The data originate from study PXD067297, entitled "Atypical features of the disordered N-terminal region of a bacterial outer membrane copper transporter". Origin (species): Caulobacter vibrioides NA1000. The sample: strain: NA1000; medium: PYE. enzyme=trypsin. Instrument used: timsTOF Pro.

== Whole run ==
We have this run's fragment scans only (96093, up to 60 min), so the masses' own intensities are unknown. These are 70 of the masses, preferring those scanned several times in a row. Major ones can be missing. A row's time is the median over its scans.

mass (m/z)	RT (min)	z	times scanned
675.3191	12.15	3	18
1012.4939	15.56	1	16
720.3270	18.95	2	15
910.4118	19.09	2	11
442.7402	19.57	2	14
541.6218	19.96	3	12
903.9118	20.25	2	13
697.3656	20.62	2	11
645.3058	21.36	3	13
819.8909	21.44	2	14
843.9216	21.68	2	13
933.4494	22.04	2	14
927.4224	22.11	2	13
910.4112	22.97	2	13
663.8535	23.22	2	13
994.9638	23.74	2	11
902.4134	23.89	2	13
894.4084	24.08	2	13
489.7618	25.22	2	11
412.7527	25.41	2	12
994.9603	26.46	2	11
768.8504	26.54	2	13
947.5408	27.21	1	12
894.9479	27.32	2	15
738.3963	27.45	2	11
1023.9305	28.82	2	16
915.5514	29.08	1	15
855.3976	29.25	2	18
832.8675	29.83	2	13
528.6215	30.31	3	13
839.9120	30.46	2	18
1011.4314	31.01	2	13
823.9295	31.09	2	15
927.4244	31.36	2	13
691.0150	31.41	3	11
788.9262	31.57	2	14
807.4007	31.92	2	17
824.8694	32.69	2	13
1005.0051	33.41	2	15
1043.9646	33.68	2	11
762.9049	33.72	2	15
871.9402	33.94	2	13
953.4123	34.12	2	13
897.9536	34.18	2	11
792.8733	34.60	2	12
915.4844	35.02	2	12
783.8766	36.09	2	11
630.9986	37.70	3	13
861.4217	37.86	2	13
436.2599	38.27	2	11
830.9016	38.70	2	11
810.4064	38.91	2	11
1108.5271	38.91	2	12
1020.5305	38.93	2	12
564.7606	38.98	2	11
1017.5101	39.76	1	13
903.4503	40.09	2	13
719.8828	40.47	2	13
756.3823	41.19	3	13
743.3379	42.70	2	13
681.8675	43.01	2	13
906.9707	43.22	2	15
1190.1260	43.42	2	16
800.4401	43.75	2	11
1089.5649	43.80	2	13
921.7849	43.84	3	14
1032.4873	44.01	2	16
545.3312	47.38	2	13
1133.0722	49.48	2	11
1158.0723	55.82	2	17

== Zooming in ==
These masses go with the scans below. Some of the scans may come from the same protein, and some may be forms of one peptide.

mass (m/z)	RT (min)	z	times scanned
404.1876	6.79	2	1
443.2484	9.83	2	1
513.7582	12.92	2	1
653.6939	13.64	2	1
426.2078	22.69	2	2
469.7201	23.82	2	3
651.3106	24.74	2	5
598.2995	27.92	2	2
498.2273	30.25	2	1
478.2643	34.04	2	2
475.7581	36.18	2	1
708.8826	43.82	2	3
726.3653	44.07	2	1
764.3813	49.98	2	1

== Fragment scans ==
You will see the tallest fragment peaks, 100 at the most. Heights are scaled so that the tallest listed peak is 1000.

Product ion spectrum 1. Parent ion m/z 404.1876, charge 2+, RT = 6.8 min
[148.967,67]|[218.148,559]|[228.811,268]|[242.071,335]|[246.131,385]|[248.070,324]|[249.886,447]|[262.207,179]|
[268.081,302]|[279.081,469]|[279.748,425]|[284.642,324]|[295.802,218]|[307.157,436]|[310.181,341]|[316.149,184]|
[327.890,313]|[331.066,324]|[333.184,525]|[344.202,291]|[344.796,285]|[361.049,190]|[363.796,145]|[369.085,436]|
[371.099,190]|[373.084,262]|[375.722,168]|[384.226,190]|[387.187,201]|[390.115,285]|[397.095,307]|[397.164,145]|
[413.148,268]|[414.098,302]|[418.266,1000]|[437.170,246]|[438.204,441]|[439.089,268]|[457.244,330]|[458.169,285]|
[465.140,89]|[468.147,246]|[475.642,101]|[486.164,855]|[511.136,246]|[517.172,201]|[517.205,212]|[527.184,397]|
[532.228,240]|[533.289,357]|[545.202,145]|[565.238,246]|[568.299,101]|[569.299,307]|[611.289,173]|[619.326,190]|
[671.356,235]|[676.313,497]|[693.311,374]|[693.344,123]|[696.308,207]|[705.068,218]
Fragment matches: y2 +AK 218.148, y4 +TV 418.266, y5 +D 533.289, y6 +C(+57.02) 693.311, b3 +NC(+57.02)D 390.115, b3-NH3 373.084
Proposed peptides:
1. NC(+57.02)DTVAK (confidence 0.95)
Protein: Spx/MgsR-related protein (CCNA_01714, A0A0H3CA40)

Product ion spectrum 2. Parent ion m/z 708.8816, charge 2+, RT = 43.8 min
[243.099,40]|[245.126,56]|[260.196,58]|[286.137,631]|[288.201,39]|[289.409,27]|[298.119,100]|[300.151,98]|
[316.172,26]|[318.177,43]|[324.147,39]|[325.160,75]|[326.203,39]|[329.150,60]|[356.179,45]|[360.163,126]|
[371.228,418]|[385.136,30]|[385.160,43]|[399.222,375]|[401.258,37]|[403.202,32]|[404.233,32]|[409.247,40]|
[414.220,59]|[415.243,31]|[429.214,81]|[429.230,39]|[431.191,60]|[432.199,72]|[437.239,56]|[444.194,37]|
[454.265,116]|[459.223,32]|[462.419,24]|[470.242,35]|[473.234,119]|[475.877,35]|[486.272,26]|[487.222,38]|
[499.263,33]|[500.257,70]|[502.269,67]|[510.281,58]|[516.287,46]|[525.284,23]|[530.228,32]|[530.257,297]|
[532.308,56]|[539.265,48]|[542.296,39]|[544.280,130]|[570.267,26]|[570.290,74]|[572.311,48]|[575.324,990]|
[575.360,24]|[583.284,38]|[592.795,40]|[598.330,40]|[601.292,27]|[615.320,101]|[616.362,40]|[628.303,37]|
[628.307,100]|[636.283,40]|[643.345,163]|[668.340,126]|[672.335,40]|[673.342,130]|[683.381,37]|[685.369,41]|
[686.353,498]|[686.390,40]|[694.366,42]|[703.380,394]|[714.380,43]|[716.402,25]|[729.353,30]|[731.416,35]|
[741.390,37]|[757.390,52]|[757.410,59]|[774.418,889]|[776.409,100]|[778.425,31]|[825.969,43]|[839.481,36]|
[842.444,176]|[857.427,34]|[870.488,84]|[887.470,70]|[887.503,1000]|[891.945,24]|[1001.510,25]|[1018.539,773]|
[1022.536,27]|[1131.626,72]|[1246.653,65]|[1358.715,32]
Fragment matches: y2 +IK 260.196, y5 +PSM 575.324, y6 +Q 703.380, y7 +A 774.418, y8 +L 887.503, y9 +M 1018.539, y10 +L 1131.626, y11 +D 1246.653, b3 +AVD 286.137, b4 +L 399.222, b5 +M 530.257, b6 +L 643.345, b7 +A 714.380, b8 +Q 842.444, y6-H2O 685.369, y6-NH3 686.353, y7-NH3 757.390, y8-NH3 870.488, y9-NH3 1001.510, y11-NH3++ 615.320, a4 371.228, a5 502.269, a7 686.390, int. PSMI 429.214, int. VDLM 459.223
Proposed peptides:
1. AVDLMLAQPSMIK (confidence 0.99)
Protein: Spx/MgsR-related protein (CCNA_01714, A0A0H3CA40)

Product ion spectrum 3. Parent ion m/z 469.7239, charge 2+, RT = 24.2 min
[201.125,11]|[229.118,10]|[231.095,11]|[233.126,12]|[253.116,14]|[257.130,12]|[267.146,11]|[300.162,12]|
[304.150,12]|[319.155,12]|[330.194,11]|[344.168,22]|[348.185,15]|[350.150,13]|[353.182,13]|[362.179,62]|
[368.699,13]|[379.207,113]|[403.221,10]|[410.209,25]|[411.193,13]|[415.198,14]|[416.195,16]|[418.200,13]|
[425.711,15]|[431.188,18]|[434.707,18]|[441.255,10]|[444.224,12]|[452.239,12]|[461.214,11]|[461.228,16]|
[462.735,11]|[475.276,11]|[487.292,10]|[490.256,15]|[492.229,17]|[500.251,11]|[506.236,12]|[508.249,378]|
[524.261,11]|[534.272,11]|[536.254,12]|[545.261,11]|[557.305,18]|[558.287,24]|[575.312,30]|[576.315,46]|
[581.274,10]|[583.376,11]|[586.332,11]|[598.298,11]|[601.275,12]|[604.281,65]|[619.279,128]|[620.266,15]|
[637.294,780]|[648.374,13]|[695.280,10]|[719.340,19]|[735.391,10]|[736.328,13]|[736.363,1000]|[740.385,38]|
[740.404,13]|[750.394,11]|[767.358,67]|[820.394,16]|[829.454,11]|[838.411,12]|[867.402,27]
Fragment matches: y3 +FGR 379.207, y4 +E 508.249, y5 +E 637.294, y5++ 319.155, y6 +V 736.363, y7 +M 867.402, b4 431.188, y3-NH3 362.179, y5-H2O 619.279, y5-NH3 620.266, y6-NH3 719.340, parent-NH3++ 461.214, int. VE-CO 201.125, int. VE 229.118
Proposed peptides:
1. AMVEEFGR (confidence 0.99)
Protein: 1-acyl-sn-glycerol-3-phosphate acyltransferase (CCNA_01977, A0A0H3C8N9)

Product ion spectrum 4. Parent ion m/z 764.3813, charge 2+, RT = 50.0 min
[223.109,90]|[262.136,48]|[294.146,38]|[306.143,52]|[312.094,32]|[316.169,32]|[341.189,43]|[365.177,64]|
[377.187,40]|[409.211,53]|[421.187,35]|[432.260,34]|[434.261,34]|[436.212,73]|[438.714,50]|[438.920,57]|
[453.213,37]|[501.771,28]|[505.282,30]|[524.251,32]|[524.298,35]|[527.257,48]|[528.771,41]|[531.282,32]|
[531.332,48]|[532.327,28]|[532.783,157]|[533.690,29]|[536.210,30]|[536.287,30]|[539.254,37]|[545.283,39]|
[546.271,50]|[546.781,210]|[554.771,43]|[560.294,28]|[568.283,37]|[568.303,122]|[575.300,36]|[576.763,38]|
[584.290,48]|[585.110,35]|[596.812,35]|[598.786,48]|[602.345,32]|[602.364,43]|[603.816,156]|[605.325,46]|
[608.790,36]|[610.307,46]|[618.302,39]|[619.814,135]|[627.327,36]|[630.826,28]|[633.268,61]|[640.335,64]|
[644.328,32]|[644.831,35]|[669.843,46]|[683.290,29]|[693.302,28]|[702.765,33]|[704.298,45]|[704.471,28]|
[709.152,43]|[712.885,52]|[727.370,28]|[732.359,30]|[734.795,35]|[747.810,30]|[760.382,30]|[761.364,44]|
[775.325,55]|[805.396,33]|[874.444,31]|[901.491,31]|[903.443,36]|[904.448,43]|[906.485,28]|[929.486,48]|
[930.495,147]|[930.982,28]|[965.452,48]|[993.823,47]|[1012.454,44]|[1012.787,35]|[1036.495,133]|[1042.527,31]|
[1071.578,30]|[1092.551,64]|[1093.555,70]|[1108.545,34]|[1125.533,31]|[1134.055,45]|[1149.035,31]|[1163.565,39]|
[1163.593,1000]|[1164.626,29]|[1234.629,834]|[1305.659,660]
Fragment matches: y2 +FG 223.109, y3 +A 294.146, y4 +A 365.177, y5 +A 436.212, y10 1125.533, b5 531.332, b8 +PDW 929.486, b9 +Y 1092.551, b9++ 546.781, b10 +A 1163.593, b11 +A 1234.629, b12 +A 1305.659, b12-H2O++ 644.328, b12-NH3++ 644.831, a8 901.491, int. YAA 306.143, int. WYA 421.187, int. VGFK 432.260, int. PDWYA 633.268, b9 13C 1093.555
Proposed peptides:
1. VVGFKPDWYAAAFG (confidence 0.99)
Protein: Spx/MgsR-related protein (CCNA_01714, A0A0H3CA40)

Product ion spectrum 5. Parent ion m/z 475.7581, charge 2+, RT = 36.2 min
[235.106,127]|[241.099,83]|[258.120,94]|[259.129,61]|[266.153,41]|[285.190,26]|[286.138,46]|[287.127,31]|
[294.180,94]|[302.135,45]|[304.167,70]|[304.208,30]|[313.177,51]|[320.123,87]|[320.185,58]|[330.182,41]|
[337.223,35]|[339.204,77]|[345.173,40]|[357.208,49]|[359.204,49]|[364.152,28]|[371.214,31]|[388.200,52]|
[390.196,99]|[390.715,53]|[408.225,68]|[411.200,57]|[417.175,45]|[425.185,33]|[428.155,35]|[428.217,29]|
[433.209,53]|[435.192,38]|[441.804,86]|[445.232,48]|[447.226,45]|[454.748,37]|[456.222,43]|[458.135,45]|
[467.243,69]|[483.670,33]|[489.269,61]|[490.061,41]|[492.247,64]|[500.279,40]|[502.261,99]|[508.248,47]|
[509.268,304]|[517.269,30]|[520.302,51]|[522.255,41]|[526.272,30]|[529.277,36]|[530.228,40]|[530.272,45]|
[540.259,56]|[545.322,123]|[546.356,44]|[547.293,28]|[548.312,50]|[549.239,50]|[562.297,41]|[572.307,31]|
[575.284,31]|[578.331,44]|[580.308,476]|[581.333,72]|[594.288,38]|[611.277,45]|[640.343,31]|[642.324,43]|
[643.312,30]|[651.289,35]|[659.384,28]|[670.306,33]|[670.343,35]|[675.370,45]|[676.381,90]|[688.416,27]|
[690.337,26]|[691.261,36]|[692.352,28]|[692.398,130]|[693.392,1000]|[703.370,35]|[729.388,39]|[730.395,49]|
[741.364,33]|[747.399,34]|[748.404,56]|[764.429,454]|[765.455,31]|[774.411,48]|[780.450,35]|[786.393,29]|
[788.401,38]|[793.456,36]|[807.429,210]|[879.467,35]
Fragment matches: y2 +FK 294.180, y3 +N 408.225, y4 +T 509.268, y5 +A 580.308, y6 +L 693.392, y7 +A 764.429, b2 +WA 258.120, b3 +L 371.214, y4-NH3 492.247, y5-H2O 562.297, y6-H2O 675.370, y7-NH3 747.399, b7-H2O 786.393, parent-NH3++ 467.243
Proposed peptides:
1. WALATNFK (confidence 0.99)
Protein: 1-acyl-sn-glycerol-3-phosphate acyltransferase (CCNA_01977, A0A0H3C8N9)

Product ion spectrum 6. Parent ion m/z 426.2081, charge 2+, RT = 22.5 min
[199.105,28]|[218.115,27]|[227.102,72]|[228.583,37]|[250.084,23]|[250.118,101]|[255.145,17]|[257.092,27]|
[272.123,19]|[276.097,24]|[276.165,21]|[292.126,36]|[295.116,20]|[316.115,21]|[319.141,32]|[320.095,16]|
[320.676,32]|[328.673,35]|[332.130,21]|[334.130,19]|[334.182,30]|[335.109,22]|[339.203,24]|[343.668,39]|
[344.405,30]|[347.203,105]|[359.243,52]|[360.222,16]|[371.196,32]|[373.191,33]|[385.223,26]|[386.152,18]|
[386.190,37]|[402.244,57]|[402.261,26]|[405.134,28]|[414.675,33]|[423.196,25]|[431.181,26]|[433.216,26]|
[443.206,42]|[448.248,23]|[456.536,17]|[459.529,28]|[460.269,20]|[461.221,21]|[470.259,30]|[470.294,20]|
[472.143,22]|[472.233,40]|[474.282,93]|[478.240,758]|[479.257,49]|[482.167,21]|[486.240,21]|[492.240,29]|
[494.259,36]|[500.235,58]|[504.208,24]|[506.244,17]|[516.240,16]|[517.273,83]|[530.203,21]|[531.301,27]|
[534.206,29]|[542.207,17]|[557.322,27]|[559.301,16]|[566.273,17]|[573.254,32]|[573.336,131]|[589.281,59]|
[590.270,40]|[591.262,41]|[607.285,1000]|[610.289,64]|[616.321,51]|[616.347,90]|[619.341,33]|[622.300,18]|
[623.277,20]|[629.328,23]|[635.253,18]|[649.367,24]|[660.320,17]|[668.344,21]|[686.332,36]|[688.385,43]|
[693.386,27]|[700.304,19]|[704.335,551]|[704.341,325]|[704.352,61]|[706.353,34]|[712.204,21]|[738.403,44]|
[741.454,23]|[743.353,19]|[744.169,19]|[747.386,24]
Fragment matches: y2 +TR 276.165, y3 +A 347.203, y4 +M 478.240, y5 +E 607.285, y6 +P 704.341, y4-NH3 461.221, y5-H2O 589.281, y6-H2O 686.332, y6-H2O++ 343.668, int. PE 227.102
Proposed peptides:
1. FPEMATR (confidence 0.99)
Protein: 1-acyl-sn-glycerol-3-phosphate acyltransferase (CCNA_01977, A0A0H3C8N9)

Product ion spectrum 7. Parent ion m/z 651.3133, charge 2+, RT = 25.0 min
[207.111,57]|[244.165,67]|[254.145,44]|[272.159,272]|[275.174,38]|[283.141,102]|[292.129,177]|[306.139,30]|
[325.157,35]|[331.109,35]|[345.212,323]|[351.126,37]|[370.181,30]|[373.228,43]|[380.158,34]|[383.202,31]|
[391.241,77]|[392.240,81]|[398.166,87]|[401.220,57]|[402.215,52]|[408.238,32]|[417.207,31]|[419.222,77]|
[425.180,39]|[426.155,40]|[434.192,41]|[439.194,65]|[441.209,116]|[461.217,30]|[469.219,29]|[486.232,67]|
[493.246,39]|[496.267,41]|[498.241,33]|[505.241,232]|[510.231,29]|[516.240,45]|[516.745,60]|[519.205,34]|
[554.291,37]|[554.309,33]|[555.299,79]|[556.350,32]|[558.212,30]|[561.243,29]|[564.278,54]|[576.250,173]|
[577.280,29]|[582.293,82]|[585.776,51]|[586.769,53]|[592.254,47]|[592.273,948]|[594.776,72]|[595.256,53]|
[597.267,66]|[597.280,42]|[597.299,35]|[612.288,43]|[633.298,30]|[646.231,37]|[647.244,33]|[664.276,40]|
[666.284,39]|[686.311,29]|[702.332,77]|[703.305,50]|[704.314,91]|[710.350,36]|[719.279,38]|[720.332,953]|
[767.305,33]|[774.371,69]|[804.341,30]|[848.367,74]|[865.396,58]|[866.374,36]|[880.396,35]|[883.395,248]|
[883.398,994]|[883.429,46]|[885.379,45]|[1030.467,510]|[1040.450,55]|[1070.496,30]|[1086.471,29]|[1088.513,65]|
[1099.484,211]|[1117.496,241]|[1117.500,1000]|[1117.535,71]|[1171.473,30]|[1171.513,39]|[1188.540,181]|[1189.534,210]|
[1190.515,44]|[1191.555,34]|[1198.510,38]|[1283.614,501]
Fragment matches: y2 +PK 244.165, y3 +T 345.212, y4 +C(+57.02) 505.241, y5 +S 592.273, y6 +Q 720.332, y7 +Y 883.398, y8 +F 1030.467, y9 +S 1117.500, y10 +A 1188.540, y10++ 594.776, b3 +IAS 272.159, b4 +F 419.222, b5 +Y 582.293, b6 +Q 710.350, y6-H2O 702.332, y6-NH3 703.305, y7-H2O 865.396, y7-NH3 866.374, y9-H2O 1099.484, y10-NH3 1171.513, y10-H2O++ 585.776, b3-H2O 254.145, b4-H2O 401.220, b5-H2O 564.278, b9-H2O 1040.450, int. YQ 292.129, int. FYQ 439.194, y10 13C 1189.534
Proposed peptides:
1. IASFYQSC(+57.02)TPK (confidence 0.99)
Protein: 1-acyl-sn-glycerol-3-phosphate acyltransferase (CCNA_01977, A0A0H3C8N9)

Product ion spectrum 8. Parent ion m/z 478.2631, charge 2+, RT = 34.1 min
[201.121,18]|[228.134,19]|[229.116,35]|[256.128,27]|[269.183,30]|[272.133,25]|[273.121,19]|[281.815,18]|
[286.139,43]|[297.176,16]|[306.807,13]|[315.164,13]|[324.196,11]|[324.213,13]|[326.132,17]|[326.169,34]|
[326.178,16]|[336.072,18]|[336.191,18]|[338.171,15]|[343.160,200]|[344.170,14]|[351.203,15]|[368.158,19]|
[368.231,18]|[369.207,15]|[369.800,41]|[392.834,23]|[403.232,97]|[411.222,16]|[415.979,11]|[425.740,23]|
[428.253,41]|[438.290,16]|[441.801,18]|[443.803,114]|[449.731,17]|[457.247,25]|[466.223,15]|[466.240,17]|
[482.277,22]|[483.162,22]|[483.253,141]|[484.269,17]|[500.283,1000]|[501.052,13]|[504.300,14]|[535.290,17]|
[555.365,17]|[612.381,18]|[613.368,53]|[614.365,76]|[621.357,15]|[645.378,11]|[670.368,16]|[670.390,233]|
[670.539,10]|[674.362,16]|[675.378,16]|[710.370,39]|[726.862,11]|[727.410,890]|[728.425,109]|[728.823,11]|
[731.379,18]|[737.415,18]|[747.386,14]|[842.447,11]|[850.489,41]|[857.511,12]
Fragment matches: y3 +LDR 403.232, y4 +P 500.283, y5 +I 613.368, y6 +G 670.390, y7 +G 727.410, b2 +DL 229.116, b3 +G 286.139, b4 +G 343.160, y2-H2O 272.133, y2-NH3 273.121, y4-H2O 482.277, y4-NH3 483.253, y7-NH3 710.370, b6-H2O 535.290, a2 201.121, a4 315.164, int. LGG 228.134, int. PLD 326.169
Proposed peptides:
1. DLGGIPLDR (confidence 0.99)
Protein: 1-acyl-sn-glycerol-3-phosphate acyltransferase (CCNA_01977, A0A0H3C8N9)

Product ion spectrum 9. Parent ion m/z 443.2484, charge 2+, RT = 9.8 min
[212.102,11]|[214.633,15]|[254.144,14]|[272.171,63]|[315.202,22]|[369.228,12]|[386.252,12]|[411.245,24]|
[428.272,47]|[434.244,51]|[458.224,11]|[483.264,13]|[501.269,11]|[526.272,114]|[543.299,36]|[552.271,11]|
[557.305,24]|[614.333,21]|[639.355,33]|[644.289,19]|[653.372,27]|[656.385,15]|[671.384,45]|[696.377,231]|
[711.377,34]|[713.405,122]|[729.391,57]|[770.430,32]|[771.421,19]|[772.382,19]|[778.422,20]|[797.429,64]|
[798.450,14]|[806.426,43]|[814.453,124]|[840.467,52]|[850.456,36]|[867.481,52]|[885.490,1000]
Fragment matches: y2 +PR 272.171, y3 +R 428.272, y4 +D 543.299, y5 +I 656.385, y6 +G 713.405, y7 +T 814.453, b5 458.224, b7 +RP 711.377, y3-NH3 411.245, y4-NH3 526.272, y5-NH3 639.355, y6-NH3 696.377, y7-NH3 797.429, b3-H2O 212.102, parent-H2O++ 434.244, parent 885.490
Proposed peptides:
1. ATGIDRPR (confidence 0.99)
Protein: Spx/MgsR-related protein (CCNA_01714, A0A0H3CA40)

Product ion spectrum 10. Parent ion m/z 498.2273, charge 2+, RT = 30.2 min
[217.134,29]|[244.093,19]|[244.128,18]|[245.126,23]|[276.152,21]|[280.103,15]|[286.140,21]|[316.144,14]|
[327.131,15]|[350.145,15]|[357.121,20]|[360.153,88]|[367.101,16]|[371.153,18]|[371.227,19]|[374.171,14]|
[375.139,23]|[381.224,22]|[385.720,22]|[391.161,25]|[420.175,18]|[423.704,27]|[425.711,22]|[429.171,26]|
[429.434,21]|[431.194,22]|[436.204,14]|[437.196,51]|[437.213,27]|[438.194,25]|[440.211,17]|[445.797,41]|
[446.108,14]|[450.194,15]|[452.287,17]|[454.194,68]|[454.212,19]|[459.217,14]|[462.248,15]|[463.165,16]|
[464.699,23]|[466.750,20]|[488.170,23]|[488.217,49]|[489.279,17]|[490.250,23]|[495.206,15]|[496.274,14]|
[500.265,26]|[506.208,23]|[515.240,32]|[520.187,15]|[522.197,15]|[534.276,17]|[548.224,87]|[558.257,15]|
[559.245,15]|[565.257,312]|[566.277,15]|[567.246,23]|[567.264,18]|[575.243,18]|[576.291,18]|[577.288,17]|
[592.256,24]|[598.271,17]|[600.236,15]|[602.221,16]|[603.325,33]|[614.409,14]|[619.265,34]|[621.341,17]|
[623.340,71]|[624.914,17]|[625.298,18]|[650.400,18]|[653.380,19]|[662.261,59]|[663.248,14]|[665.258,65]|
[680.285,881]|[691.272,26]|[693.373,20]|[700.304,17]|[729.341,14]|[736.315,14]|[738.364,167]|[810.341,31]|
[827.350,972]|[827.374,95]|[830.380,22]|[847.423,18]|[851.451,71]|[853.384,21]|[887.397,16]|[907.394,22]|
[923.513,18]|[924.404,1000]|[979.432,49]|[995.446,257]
Fragment matches: y3 +MMR 437.196, y4 +Q 565.257, y5 +D 680.285, y6 +F 827.350, y7 +P 924.404, b4 431.194, b5 +Q 559.245, y3-NH3 420.175, y4-NH3 548.224, y5-NH3 663.248, y7-NH3++ 454.194, parent 995.446, int. PF-CO 217.134, int. DQ 244.093, int. PF 245.126, int. PFD 360.153, int. FDQ 391.161, int. FDQM 522.197
Proposed peptides:
1. APFDQMMR (confidence 0.99)
Protein: 1-acyl-sn-glycerol-3-phosphate acyltransferase (CCNA_01977, A0A0H3C8N9)

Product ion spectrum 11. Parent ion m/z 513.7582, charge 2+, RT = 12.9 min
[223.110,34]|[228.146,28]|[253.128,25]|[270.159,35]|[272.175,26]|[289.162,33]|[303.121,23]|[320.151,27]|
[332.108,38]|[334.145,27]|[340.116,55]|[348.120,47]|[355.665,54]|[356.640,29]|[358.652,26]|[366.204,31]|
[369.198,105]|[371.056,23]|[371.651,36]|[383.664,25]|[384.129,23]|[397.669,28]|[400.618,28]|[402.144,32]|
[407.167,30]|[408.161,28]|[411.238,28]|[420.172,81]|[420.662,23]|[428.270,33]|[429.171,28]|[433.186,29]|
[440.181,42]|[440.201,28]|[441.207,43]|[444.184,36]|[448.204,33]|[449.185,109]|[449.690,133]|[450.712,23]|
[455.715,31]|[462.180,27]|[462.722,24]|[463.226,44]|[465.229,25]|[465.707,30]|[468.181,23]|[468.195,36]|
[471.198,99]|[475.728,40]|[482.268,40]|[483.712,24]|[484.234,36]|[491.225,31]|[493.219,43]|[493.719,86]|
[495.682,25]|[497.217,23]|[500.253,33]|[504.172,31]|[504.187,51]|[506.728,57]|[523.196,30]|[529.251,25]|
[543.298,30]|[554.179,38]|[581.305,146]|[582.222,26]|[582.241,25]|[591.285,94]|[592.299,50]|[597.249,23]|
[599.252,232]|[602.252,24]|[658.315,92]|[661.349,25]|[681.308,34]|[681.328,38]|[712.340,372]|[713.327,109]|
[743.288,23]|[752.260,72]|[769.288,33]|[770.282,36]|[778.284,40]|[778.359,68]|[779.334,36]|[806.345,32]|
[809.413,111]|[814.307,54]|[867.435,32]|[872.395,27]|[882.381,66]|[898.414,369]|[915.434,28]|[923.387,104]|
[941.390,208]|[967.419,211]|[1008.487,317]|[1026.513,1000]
Fragment matches: y3 +HGR 369.198, y4 +D 484.234, y5 +D 599.252, y6 +L 712.340, y7 +W 898.414, b3 +KWL 428.270, b4 +D 543.298, b5 +D 658.315, y5-NH3 582.222, y7-NH3++ 441.207, b3-NH3 411.238, b6-NH3 778.359, parent 1026.513
Proposed peptides:
1. KWLDDHGR (confidence 0.99)
Protein: Spx/MgsR-related protein (CCNA_01714, A0A0H3CA40)

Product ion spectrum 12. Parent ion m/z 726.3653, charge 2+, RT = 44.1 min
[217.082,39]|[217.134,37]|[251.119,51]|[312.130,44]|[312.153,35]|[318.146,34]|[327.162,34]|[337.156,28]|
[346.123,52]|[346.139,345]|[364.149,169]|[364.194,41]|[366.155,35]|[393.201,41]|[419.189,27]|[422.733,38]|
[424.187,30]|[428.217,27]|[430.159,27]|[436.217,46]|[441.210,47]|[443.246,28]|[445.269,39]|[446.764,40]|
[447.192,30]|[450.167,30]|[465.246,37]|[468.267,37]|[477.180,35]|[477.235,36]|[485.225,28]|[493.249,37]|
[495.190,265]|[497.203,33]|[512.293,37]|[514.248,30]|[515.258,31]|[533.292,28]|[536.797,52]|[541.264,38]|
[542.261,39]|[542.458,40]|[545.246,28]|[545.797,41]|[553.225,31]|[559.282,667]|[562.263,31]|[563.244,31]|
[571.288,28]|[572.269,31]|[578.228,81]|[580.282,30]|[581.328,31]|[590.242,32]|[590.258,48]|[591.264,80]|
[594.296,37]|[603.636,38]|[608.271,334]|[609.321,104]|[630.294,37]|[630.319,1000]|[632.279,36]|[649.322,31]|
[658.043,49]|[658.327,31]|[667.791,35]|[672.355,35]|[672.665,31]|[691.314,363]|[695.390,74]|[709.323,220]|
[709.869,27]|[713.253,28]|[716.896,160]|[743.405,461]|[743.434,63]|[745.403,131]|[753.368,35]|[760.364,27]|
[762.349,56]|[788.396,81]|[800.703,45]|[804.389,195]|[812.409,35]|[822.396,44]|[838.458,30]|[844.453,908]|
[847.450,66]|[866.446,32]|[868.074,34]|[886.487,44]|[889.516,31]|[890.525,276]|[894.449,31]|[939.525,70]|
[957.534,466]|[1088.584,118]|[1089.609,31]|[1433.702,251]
Fragment matches: y5 559.282, y6 +A 630.319, y7 +I 743.405, y8 +T 844.453, y8++ 422.733, y9 +L 957.534, y10 +M 1088.584, b2 +DT 217.082, b3 +F 364.149, b4 +M 495.190, b5 +L 608.271, b6 +T 709.323, y5-NH3 542.261, y9-H2O 939.525, y11-H2O++ 609.321, b3-H2O 346.139, b4-H2O 477.180, b5-H2O 590.258, b6-H2O 691.314, b7-H2O 804.389, a5 580.282, int. TFML 493.249
Proposed peptides:
1. DTFMLTIAPEGTR (confidence 0.99)
Protein: 1-acyl-sn-glycerol-3-phosphate acyltransferase (CCNA_01977, A0A0H3C8N9)

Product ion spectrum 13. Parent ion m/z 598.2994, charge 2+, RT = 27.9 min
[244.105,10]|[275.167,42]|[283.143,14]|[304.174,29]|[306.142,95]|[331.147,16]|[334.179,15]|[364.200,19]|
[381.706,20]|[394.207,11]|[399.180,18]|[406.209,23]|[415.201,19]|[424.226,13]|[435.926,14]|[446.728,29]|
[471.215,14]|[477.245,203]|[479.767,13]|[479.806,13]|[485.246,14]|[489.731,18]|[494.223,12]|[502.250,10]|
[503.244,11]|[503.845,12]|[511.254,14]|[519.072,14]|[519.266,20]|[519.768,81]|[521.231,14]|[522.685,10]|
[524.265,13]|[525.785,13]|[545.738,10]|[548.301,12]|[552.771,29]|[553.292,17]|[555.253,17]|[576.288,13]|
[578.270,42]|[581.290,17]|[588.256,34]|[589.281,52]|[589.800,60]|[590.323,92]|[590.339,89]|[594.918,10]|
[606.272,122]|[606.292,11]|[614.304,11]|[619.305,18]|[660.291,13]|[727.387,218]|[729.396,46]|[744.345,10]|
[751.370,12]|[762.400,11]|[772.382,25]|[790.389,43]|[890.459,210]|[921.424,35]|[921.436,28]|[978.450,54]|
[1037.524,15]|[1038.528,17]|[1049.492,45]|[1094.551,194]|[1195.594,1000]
Fragment matches: y3 +GAK 275.167, y4 +M 406.209, y5 +A 477.245, y6 +I 590.339, y7 +H 727.387, y7++ 364.200, y8 +Y 890.459, y9 +F 1037.524, y9++ 519.266, y10 +G 1094.551, b3 +TGF 306.142, b5 +YH 606.272, b7 +IA 790.389, b8 +M 921.424, b9 +G 978.450, b9++ 489.731, b10 +A 1049.492, b5-H2O 588.256, b7-H2O 772.382, a5 578.270, parent 1195.594, y9 13C 1038.528
Proposed peptides:
1. TGFYHIAMGAK (confidence 0.99)
Protein: 1-acyl-sn-glycerol-3-phosphate acyltransferase (CCNA_01977, A0A0H3C8N9)

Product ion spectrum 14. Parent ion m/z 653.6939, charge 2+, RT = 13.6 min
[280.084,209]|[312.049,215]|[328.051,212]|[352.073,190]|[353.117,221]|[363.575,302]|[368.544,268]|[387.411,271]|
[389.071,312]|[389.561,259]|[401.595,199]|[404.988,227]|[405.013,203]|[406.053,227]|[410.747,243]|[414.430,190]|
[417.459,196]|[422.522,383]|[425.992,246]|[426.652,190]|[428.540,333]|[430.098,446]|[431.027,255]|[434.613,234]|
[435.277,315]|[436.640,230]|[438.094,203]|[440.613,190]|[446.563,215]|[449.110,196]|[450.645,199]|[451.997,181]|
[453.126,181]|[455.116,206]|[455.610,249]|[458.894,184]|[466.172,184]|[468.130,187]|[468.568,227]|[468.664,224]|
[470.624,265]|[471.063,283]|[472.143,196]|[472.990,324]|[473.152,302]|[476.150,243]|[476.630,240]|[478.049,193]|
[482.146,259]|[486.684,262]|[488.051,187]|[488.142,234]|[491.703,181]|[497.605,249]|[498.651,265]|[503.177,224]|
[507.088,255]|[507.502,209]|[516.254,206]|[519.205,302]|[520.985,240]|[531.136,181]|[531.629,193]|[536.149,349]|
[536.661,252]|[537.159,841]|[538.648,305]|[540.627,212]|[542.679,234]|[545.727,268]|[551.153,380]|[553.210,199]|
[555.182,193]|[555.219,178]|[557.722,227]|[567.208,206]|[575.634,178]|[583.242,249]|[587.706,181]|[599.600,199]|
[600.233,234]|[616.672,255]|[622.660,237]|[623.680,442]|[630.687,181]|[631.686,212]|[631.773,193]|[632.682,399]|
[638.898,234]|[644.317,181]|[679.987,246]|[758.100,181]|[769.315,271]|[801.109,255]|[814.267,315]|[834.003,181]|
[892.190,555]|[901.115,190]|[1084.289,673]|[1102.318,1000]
Fragment matches: none made
Proposed peptides: unidentified

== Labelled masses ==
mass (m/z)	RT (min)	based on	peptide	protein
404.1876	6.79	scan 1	NC(+57.02)DTVAK	Spx/MgsR-related protein (A0A0H3CA40)
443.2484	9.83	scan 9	ATGIDRPR	Spx/MgsR-related protein (A0A0H3CA40)
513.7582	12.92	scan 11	KWLDDHGR	Spx/MgsR-related protein (A0A0H3CA40)
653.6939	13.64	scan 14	unknown	-
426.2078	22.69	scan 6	FPEMATR	1-acyl-sn-glycerol-3-phosphate acyltransferase (A0A0H3C8N9)
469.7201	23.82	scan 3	AMVEEFGR	1-acyl-sn-glycerol-3-phosphate acyltransferase (A0A0H3C8N9)
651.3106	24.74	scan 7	IASFYQSC(+57.02)TPK	1-acyl-sn-glycerol-3-phosphate acyltransferase (A0A0H3C8N9)
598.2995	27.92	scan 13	TGFYHIAMGAK	1-acyl-sn-glycerol-3-phosphate acyltransferase (A0A0H3C8N9)
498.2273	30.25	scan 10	APFDQMMR	1-acyl-sn-glycerol-3-phosphate acyltransferase (A0A0H3C8N9)
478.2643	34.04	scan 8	DLGGIPLDR	1-acyl-sn-glycerol-3-phosphate acyltransferase (A0A0H3C8N9)
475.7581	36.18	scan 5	WALATNFK	1-acyl-sn-glycerol-3-phosphate acyltransferase (A0A0H3C8N9)
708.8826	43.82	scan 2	AVDLMLAQPSMIK	Spx/MgsR-related protein (A0A0H3CA40)
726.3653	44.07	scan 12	DTFMLTIAPEGTR	1-acyl-sn-glycerol-3-phosphate acyltransferase (A0A0H3C8N9)
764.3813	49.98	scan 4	VVGFKPDWYAAAFG	Spx/MgsR-related protein (A0A0H3CA40)

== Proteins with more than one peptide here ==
- Scans 1, 2, 4, 9 and 11: 5 peptides of Spx/MgsR-related protein (CCNA_01714, A0A0H3CA40). These scans cover residues 10-16, 19-26, 35-42, 79-91 and 102-115 of its 115 residues.
- Scans 3, 5, 6, 7, 8, 10, 12 and 13: 8 peptides of 1-acyl-sn-glycerol-3-phosphate acyltransferase (CCNA_01977, A0A0H3C8N9). These scans cover residues 10-17, 71-87, 96-103, 105-117, 125-135 and 169-186 of its 196 residues.